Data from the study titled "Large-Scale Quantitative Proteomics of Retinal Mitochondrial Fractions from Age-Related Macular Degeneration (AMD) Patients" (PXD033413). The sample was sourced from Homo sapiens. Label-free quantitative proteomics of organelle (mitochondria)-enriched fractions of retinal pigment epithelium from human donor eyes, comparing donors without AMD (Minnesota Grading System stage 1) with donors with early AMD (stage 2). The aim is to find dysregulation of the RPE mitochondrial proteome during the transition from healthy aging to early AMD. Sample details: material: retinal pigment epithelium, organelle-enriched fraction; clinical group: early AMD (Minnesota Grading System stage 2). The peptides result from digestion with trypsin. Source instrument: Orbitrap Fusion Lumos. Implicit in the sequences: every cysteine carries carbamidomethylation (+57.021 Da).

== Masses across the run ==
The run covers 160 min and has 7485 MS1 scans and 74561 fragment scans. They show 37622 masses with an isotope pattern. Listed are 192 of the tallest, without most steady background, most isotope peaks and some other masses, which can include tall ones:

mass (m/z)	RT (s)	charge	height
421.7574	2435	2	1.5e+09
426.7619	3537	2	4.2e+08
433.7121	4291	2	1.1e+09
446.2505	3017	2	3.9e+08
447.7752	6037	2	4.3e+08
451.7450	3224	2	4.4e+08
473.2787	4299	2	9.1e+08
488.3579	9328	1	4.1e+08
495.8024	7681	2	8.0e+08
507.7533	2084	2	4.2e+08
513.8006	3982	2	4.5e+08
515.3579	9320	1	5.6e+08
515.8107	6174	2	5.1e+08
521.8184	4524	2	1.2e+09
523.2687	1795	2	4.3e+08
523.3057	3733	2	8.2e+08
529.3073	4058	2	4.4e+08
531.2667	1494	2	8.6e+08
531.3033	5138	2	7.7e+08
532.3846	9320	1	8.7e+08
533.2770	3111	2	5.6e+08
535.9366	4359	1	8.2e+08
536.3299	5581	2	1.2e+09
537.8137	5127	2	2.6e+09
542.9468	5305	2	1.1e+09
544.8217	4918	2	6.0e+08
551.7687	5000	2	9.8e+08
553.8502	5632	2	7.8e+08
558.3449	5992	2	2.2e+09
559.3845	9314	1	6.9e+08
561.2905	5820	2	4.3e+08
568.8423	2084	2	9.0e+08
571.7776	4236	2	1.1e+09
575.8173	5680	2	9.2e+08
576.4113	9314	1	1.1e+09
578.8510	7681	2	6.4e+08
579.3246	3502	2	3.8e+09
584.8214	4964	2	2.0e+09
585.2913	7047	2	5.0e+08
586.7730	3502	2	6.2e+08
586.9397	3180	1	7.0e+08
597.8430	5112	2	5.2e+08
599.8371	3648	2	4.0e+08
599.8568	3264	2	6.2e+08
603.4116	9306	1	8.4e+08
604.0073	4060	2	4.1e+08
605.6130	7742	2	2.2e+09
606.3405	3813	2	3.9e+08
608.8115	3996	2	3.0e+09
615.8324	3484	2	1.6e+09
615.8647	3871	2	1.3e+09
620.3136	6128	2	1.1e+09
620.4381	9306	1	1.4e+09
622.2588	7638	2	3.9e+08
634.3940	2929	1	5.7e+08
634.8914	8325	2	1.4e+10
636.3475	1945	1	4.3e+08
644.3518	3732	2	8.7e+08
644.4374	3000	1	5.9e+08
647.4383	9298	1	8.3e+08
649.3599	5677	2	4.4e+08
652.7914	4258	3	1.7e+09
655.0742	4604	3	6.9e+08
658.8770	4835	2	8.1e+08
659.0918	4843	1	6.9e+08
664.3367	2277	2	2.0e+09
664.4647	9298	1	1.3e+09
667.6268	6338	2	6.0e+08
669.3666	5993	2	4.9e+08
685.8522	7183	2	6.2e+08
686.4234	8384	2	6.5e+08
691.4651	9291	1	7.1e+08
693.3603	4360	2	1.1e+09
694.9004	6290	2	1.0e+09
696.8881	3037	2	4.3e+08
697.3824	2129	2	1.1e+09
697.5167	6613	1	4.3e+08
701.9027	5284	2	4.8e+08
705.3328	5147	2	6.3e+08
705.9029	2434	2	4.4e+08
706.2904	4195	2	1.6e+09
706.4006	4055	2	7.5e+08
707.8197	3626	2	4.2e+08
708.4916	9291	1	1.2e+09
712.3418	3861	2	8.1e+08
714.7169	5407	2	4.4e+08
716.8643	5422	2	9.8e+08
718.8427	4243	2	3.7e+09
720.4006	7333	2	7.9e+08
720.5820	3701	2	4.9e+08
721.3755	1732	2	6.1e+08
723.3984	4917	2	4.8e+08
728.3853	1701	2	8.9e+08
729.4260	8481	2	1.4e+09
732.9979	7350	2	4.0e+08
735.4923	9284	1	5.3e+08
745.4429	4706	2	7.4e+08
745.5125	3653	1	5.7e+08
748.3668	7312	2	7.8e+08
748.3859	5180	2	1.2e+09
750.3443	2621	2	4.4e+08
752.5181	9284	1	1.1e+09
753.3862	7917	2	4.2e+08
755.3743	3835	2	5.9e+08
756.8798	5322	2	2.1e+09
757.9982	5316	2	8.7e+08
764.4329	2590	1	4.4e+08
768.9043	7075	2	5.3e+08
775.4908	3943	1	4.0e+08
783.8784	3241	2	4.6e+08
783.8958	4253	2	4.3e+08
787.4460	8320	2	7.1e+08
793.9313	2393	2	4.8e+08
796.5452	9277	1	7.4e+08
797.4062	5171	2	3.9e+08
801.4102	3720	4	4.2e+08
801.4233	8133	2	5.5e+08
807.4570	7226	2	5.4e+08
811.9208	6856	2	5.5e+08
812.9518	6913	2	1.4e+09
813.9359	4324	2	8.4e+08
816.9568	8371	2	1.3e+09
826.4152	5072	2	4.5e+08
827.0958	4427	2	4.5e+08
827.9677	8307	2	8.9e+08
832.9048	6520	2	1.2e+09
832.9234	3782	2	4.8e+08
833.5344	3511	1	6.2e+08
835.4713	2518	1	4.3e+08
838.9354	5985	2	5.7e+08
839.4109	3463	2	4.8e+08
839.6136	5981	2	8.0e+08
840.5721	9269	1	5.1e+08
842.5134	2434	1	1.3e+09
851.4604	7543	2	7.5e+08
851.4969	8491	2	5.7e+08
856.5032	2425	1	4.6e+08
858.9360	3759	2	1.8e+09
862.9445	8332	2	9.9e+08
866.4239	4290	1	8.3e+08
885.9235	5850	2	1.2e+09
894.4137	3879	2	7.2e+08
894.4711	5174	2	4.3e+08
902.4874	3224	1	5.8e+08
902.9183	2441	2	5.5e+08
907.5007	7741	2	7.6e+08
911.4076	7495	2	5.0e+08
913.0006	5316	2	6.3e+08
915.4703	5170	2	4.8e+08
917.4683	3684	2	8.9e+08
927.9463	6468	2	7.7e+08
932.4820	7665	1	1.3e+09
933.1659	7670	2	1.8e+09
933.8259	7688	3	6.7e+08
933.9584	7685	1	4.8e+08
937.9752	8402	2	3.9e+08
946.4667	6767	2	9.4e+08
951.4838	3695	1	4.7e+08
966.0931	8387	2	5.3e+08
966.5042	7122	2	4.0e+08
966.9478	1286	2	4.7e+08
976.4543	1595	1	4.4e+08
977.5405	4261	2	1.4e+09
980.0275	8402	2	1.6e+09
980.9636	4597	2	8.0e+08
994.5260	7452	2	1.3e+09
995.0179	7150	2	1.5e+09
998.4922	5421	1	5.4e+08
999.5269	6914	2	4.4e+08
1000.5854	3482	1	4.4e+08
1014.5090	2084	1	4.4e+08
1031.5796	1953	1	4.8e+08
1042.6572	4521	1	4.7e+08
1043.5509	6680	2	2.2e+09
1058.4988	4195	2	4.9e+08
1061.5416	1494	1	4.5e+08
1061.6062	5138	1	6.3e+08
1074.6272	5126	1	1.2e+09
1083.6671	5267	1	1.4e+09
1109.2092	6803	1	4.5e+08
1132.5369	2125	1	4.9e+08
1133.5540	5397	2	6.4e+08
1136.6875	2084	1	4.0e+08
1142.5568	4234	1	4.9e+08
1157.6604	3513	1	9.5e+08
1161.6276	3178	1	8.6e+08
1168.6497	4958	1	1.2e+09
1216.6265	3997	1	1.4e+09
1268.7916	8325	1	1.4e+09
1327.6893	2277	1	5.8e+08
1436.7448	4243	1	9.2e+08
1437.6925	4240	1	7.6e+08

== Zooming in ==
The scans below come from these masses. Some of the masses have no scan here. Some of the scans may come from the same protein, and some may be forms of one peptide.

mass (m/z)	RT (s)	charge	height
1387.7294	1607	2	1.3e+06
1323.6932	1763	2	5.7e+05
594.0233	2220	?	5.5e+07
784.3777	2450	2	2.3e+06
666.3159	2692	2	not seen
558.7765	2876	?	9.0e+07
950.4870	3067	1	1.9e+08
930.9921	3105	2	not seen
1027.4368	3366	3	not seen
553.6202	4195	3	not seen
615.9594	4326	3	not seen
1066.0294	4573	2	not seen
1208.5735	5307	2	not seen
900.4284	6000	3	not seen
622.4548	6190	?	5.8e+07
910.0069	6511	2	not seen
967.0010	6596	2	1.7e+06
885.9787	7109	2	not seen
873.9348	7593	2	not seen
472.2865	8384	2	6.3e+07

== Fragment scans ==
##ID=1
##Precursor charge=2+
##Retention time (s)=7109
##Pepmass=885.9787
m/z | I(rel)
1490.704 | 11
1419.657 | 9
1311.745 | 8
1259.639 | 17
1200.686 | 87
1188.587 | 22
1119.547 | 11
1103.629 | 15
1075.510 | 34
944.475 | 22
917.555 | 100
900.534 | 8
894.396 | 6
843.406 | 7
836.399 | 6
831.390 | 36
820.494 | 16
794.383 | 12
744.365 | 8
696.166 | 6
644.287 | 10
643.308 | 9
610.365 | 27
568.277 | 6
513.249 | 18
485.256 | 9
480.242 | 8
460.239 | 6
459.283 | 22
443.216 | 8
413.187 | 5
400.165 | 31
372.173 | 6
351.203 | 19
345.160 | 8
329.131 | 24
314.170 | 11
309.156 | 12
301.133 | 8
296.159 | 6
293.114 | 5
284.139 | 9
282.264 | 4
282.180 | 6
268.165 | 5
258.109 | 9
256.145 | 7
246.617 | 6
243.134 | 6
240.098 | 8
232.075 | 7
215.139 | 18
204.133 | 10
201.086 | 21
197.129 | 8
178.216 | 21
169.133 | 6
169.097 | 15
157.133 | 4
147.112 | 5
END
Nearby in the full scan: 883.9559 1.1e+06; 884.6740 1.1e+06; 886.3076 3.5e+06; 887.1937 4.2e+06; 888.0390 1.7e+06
Fragment annotation:
215.14  a2
243.13  b2
268.17  int(GPL)
282.18  int(LPA)
296.16  b3-H2O
314.17  b3
443.22  b4
459.28  y9++
610.37  y6
836.40  b7-H2O
900.53  y9-NH3
917.56  y9
1103.63  y10
1200.69  y11
Candidate: ELAEQPWPPLPAGPLR
Conf.: 0.99
Close rivals: none close
From: Polyamine-transporting ATPase 13A2 (ATP13A2, Q9NQ11)

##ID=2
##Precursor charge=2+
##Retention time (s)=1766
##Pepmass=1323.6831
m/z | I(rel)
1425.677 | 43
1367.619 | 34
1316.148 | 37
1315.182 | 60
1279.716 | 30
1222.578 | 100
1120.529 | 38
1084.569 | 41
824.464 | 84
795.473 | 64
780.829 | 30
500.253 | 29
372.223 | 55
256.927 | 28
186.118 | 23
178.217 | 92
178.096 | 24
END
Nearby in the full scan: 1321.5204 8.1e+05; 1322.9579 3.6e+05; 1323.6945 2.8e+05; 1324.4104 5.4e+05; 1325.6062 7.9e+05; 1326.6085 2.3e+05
Fragment annotation:
372.22  y3
500.25  b7
824.46  y7
1279.72  y12
1315.18  parent-NH3++
Candidate: SGAAAAAVTTETAQHAQGAKPQVQPQK
Conf.: 0.60
Close rivals: none close
From: Ferrochelatase, mitochondrial (FECH, P22830), if the peptide is right

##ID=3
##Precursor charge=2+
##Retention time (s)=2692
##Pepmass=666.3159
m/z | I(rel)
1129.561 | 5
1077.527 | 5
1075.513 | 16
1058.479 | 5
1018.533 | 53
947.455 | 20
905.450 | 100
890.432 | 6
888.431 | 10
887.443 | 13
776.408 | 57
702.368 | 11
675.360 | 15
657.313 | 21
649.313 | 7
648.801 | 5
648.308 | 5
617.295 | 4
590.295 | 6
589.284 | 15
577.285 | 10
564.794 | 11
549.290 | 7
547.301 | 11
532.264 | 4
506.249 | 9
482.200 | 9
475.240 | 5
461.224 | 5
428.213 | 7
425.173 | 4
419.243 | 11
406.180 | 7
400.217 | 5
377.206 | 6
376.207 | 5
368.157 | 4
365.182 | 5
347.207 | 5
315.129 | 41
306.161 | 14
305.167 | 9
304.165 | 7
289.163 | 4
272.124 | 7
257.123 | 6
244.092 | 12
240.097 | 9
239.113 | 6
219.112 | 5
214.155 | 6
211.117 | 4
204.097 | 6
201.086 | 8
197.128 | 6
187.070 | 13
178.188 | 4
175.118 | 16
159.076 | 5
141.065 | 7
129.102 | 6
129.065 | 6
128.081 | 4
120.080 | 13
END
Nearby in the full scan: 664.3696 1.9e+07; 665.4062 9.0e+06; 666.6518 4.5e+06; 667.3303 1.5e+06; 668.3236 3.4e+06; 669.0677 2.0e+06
Fragment annotation:
175.12  y1
239.11  b2-H2O
240.10  b2-NH3
257.12  b2
289.16  y2
368.16  b3-NH3
425.17  b4-NH3
475.24  y3
482.20  b5-NH3
589.28  y4
657.31  parent-H2O++
702.37  y5
890.43  y7
947.46  y8
1058.48  y9-NH3
1075.51  y9
Candidate: QQQGGMINWNR
Conf.: 0.99
Close rivals: none close
From: Ubiquitin-associated domain-containing protein 2 (UBAC2, Q8NBM4)

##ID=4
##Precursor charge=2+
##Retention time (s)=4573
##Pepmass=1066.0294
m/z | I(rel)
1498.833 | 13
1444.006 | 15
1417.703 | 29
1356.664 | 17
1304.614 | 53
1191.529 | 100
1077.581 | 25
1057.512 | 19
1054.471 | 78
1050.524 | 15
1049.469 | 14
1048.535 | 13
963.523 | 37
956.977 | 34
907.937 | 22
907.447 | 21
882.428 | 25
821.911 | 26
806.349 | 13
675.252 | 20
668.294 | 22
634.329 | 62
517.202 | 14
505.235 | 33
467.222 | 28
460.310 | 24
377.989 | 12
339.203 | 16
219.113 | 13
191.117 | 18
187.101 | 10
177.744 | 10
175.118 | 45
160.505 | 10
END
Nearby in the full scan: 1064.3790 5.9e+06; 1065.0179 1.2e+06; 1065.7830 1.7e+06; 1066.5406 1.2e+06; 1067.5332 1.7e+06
Fragment annotation:
175.12  y1
191.12  a2
219.11  b2
339.20  int(PQL)
505.24  y5
668.29  y6
821.91  y15++
882.43  y8
907.45  y18++
956.98  y19++
1054.47  y10
1057.51  parent-NH3++
1077.58  b11
1191.53  y11
1304.61  y12
1417.70  y13
Candidate: AFVGGGPQLLHGDTIYSGADR
Conf.: 0.99
Close rivals: none close
From: B9 domain-containing protein 2 (B9D2, Q9BPU9)

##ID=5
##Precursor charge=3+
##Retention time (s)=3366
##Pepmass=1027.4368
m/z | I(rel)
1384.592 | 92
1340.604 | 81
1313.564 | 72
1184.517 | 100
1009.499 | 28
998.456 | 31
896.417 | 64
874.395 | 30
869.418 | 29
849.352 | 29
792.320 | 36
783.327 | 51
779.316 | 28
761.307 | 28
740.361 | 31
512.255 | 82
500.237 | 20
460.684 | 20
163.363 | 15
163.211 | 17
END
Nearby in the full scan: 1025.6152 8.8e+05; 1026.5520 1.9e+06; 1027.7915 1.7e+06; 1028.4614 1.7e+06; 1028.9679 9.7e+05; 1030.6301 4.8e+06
Fragment annotation:
512.26  y4
740.36  y6
783.33  b15-H2O++
792.32  b15++
869.42  y7
998.46  y8
1184.52  y10
1313.56  y11
1384.59  y12
Candidate: EAGHGPGKDEMTDEELAEGEEEIDHAER
Conf.: 0.90
Close rivals: none close
From: Plasma membrane calcium-transporting ATPase 3 (ATP2B3, Q16720)

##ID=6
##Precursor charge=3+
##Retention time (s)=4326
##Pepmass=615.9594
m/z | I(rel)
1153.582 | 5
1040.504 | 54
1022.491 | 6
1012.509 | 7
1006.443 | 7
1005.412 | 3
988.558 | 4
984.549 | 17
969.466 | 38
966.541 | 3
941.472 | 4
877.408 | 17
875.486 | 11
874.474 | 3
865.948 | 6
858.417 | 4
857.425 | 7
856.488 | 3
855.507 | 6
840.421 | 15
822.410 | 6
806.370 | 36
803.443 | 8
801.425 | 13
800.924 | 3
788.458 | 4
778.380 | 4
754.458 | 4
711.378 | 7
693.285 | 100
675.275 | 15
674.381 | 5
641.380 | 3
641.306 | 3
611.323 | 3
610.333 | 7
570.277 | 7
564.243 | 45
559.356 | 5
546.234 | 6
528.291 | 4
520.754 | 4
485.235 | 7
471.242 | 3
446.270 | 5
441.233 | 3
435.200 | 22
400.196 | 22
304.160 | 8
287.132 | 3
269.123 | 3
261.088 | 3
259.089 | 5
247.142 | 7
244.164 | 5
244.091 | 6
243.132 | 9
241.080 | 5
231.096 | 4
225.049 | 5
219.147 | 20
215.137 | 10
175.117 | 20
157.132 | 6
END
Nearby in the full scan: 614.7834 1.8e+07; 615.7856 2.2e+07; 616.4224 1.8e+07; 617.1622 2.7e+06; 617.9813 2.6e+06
Fragment annotation:
175.12  y1
215.14  int(LT)
231.10  int(TE)
241.08  int(EE-H2O)
259.09  int(EE)
261.09  int(EM)
287.13  y2-NH3
304.16  y2
400.20  b3
435.20  y3
441.23  int(PLTE)
485.24  b8++
520.75  b9++
546.23  y4-H2O
564.24  y4
570.28  int(PLTEE)
610.33  b5
675.28  y5-H2O
693.29  y5
711.38  b6
806.37  y6
822.41  b7-H2O
840.42  b7
877.41  y7
941.47  a8
969.47  b8
1006.44  y8
1012.51  a9
1022.49  b9-H2O
1040.50  b9
1153.58  b10
Candidate: YVHPLTEEAIEEMER
Conf.: 0.99
Close rivals: none close
From: Ferrochelatase, mitochondrial (FECH, P22830)
Apparently also in the isolation window: LEVERDNLAQDLATVR (3+), giving b2 243.13, y4 446.27, b4 471.24, y5 559.36, y6 674.38

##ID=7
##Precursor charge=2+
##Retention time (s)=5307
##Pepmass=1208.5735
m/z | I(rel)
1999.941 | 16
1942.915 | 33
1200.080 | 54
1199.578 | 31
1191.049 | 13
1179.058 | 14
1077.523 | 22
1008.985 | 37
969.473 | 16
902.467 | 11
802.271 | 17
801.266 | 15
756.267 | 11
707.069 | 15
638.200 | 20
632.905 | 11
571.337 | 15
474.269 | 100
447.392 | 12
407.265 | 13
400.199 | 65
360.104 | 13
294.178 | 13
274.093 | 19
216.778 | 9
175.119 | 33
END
Against scan 6, the neutral mass is about 570.28 Da heavier. Recurring here: scan 6's b3, b8 and y1.
Fragment annotation:
175.12  y1
400.20  b3
474.27  y4
969.47  b8
1008.99  y17++
1077.52  y18++
1199.58  parent-H2O++
1200.08  parent-NH3++
1942.92  b16
1999.94  b17
Candidate: YVHPLTEEAIEEMERDGLER
Conf.: 0.90
Close rivals: none close
From: Ferrochelatase, mitochondrial (FECH, P22830)

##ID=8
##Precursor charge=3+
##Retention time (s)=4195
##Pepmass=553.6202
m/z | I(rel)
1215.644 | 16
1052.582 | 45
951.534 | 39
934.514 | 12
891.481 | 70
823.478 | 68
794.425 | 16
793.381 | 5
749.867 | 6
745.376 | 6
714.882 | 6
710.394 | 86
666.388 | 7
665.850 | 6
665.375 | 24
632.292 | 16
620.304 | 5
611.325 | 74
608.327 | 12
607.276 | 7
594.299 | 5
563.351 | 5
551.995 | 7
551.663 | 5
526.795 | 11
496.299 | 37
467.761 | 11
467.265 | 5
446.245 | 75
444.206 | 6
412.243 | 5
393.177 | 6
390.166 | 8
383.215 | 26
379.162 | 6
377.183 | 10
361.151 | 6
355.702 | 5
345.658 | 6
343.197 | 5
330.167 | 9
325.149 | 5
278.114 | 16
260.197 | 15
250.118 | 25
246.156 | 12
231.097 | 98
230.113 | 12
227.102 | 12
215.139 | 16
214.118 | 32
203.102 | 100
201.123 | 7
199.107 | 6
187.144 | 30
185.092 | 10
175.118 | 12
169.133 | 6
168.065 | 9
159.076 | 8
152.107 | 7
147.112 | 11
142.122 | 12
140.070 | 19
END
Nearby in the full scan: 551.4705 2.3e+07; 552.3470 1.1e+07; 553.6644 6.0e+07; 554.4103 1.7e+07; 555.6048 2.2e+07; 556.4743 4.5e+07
Fragment annotation:
175.12  y1
203.10  a2
214.12  int(VN)
230.11  int(TQ)
231.10  b2
246.16  y2
250.12  int(NY-CO)
278.11  int(NY)
330.17  b3
343.20  int(TQL)
355.70  y6++
361.15  int(NYT-H2O)
377.18  int(VNY)
379.16  int(NYT)
383.22  y3
393.18  int(YTQ)
412.24  y7++
444.21  b4
467.27  y8-H2O++
467.76  y8-NH3++
496.30  y4
526.80  y9++
594.30  y5-NH3
607.28  b5
608.33  y10++
611.33  y5
710.39  y6
714.88  y12++
823.48  y7
934.51  y8-NH3
951.53  y8
1052.58  y9
1215.64  y10
Candidate: TEVNYTQLVDLHAR
Conf.: 0.99
Close rivals: none close
From: Phospholipid hydroperoxide glutathione peroxidase GPX4 (GPX4, P36969)

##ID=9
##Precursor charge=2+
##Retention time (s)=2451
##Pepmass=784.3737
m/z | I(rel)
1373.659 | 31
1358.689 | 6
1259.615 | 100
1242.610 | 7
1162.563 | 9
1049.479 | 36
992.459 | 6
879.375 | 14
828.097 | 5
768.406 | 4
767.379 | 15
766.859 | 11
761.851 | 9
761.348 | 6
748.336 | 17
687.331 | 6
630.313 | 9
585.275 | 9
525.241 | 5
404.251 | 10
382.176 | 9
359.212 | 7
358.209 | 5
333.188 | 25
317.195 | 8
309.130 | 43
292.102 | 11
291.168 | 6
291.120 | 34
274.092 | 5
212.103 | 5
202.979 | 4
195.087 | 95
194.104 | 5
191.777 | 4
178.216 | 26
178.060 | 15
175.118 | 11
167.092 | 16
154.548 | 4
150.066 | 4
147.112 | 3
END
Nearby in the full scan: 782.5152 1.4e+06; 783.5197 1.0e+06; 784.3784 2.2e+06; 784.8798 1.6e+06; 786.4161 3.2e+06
Fragment annotation:
167.09  a2
175.12  y1
195.09  b2
212.10  int(NP)
291.12  b3-H2O
292.10  b3-NH3
309.13  b3
333.19  y3
525.24  y9++
585.28  y5
630.31  y11++
687.33  y12++
748.34  y6
879.38  y7
992.46  y8
1049.48  y9
1162.56  y10
1259.62  y11
1373.66  y12
Candidate: GHNPLGLMYHDASR
Conf.: 0.99
Close rivals: none close
From: Thymidine kinase 2, mitochondrial (TK2, O00142)

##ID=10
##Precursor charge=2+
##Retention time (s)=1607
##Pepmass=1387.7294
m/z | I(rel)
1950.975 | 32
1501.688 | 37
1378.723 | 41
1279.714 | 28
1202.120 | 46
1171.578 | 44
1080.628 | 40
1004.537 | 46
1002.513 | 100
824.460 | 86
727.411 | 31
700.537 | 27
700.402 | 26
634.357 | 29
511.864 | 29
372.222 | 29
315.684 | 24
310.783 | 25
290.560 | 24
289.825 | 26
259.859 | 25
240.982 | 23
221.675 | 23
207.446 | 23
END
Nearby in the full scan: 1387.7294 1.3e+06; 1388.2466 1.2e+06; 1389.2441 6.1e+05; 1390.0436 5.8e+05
Fragment annotation:
372.22  y3
727.41  b9
824.46  y7
1080.63  y10
1202.12  b25++
1279.71  y12
1378.72  parent-H2O++
1950.98  b21
Candidate: KSGAAAAAVTTETAQHAQGAKPQVQPQK
Conf.: 0.60
Close rivals: none close
From: Ferrochelatase, mitochondrial (FECH, P22830), if the peptide is right

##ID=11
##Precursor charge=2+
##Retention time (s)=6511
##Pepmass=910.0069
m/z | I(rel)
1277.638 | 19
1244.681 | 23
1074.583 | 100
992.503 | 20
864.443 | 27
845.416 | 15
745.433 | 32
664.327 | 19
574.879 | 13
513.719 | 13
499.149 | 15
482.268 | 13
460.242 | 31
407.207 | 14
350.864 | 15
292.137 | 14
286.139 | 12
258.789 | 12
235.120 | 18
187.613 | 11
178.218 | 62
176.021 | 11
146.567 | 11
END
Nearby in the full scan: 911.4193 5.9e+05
Fragment annotation:
292.14  int(PHG)
745.43  b7
864.44  y8
1074.58  y10
1244.68  y12
Candidate: ILNPHGIPLGPLDFSTK
Conf.: 0.90
Close rivals: none close
From: Serine/threonine-protein kinase VRK2 (VRK2, Q86Y07)

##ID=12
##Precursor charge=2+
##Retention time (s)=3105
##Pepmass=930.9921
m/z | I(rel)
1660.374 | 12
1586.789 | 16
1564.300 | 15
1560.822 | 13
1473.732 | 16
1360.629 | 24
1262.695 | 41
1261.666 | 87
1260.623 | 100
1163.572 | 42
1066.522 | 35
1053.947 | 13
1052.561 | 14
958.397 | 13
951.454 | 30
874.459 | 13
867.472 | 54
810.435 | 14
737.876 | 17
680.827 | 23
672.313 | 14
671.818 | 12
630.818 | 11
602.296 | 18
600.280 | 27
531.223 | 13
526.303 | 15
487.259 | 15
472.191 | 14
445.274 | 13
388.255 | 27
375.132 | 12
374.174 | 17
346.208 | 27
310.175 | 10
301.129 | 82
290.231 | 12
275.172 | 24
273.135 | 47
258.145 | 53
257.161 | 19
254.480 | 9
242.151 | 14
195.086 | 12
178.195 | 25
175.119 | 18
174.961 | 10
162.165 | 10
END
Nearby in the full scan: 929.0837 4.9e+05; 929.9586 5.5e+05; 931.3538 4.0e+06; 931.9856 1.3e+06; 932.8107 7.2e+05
Fragment annotation:
257.16  y2-H2O
258.15  y2-NH3
273.14  a2
275.17  y2
301.13  b2
388.26  y3
472.19  b4
600.28  b5
671.82  b13-H2O++
672.31  b13-NH3++
680.83  b13++
810.44  b7
1360.63  b13
1473.73  b14
1586.79  b15
Candidate: HYGNKPIGMGGTFIIQK
Conf.: 0.90
Close rivals: none close
From: Ester hydrolase C11orf54 (C11orf54, Q9H0W9)

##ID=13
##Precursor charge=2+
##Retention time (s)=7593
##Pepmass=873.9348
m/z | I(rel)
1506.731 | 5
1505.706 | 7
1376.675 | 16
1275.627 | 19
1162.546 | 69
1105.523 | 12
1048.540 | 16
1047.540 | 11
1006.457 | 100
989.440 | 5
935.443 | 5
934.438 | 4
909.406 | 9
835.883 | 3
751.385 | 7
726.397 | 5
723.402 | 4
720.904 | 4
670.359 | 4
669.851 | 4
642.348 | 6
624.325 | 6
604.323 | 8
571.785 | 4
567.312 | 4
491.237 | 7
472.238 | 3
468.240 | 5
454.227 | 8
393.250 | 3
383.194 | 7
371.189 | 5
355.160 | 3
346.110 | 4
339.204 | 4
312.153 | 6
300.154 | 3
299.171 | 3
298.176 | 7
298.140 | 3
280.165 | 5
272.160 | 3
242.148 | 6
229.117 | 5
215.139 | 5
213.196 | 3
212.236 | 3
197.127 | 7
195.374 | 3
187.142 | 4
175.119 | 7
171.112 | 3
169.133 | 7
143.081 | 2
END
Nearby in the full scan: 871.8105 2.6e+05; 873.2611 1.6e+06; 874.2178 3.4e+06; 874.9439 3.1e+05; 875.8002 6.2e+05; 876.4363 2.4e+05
Fragment annotation: -
Candidate: no confident match

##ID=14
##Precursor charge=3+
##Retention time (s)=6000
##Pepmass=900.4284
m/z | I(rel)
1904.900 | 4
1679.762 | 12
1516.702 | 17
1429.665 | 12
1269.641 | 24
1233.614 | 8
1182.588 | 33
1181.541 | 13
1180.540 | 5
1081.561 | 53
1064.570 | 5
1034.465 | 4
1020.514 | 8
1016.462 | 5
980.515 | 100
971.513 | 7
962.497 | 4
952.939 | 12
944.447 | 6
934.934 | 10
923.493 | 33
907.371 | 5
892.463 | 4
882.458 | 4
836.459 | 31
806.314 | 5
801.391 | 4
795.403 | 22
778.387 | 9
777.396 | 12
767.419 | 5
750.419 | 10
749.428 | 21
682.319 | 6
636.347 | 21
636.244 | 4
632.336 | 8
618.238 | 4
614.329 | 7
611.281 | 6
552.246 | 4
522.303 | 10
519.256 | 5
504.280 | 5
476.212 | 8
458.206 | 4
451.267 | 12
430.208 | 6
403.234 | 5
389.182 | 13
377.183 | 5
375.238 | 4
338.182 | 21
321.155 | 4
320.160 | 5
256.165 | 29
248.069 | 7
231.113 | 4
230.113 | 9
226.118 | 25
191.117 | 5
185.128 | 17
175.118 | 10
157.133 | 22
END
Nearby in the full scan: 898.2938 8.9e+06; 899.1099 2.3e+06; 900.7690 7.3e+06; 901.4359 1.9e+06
Fragment annotation:
157.13  a2
175.12  y1
185.13  b2
226.12  int(PQ)
230.11  int(TQ)
248.07  int(SC)
256.17  b3
320.16  int(AFT)
321.16  y2-NH3
338.18  y2
375.24  a4
377.18  int(FTQ)
389.18  int(QYP)
403.23  b4
451.27  y3
476.21  int(PQYS)
504.28  b5
522.30  y4
552.25  int(YPQY)
614.33  b6-H2O
632.34  b6
636.24  int(PQYSC)
636.35  y5
749.43  y6
777.40  b7-H2O
795.40  b7
836.46  y7
892.46  b8
923.49  y8
952.94  y17++
962.50  y9-H2O
980.52  y9
1020.51  b9
1034.47  y18++
1081.56  y10
1269.64  y12
1429.67  y13
1516.70  y14
1679.76  y15
Candidate: AIAFTQYPQYSCSTTGSSLNAIYR
Conf.: 0.99
Close rivals: none close
From: Ferrochelatase, mitochondrial (FECH, P22830)

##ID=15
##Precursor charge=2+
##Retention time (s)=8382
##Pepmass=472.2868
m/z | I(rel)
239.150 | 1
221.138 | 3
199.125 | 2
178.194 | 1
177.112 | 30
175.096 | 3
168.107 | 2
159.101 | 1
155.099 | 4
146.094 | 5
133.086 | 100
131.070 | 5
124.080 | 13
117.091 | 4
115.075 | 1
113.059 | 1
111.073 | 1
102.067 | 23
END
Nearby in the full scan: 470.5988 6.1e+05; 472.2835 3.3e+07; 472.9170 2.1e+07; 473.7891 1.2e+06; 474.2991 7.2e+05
Fragment annotation: -
Candidate: KPGTSGLRK
Conf.: 0.30
Close rivals: none close
From: Phosphoglucomutase-1 (PGM1, P36871), if the peptide is right

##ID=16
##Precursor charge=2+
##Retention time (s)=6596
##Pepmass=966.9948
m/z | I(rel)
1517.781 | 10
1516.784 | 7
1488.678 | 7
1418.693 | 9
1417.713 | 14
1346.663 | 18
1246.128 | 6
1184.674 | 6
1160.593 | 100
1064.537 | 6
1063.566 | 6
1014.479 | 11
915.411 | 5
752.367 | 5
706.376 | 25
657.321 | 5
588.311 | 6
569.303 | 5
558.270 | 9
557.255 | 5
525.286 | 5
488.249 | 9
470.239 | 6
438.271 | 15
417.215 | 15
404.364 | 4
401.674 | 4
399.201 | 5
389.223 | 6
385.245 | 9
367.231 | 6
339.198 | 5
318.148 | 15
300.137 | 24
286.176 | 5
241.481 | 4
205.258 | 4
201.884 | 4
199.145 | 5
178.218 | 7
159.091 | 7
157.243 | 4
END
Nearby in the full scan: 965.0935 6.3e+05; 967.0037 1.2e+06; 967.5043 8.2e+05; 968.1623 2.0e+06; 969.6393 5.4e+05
Fragment annotation:
159.09  W immonium
199.15  int(VV)
286.18  int(SVV)
300.14  b3-H2O
318.15  b3
385.25  int(SVVV)
389.22  a4
399.20  b4-H2O
417.22  b4
569.30  b6-H2O
706.38  y6
1160.59  y11
1346.66  y12
1417.71  y13
1516.78  y14
1517.78  y14 isotope
Candidate: MSVVVAWPGATQPEAYVK
Conf.: 0.90
Close rivals: none close
From: Polyamine-transporting ATPase 13A2 (ATP13A2, Q9NQ11)

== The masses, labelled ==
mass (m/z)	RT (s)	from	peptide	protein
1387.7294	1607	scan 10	KSGAAAAAVTTETAQHAQGAKPQVQPQK (uncertain)	FECH, if the peptide is right
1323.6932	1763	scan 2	SGAAAAAVTTETAQHAQGAKPQVQPQK (uncertain)	FECH, if the peptide is right
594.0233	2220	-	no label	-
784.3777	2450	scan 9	GHNPLGLMYHDASR	TK2
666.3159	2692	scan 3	QQQGGMINWNR	UBAC2
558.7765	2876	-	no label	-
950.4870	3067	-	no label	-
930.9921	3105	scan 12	HYGNKPIGMGGTFIIQK	C11orf54
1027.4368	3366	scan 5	EAGHGPGKDEMTDEELAEGEEEIDHAER	ATP2B3
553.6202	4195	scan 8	TEVNYTQLVDLHAR	GPX4
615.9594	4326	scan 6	YVHPLTEEAIEEMER	FECH
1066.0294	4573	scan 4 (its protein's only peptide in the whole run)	AFVGGGPQLLHGDTIYSGADR	B9D2 (rests on one peptide)
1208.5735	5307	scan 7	YVHPLTEEAIEEMERDGLER	FECH
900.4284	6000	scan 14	AIAFTQYPQYSCSTTGSSLNAIYR	FECH
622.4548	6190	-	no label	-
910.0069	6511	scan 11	ILNPHGIPLGPLDFSTK	VRK2
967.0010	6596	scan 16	MSVVVAWPGATQPEAYVK	ATP13A2
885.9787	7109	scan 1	ELAEQPWPPLPAGPLR	ATP13A2
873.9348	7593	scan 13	no label	-
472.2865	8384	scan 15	KPGTSGLRK (only a guess)	PGM1, if the peptide is right

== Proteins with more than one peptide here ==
- Scans 1 and 16: 2 peptides of Polyamine-transporting ATPase 13A2 (ATP13A2, Q9NQ11). These scans cover residues 637-654 and 1165-1180 of its 1180 residues.
- Scans 6, 7 and 14: 3 peptides of Ferrochelatase, mitochondrial (FECH, P22830). These scans cover residues 165-208 of its 423 residues. Scans 2 and 10 may belong here too.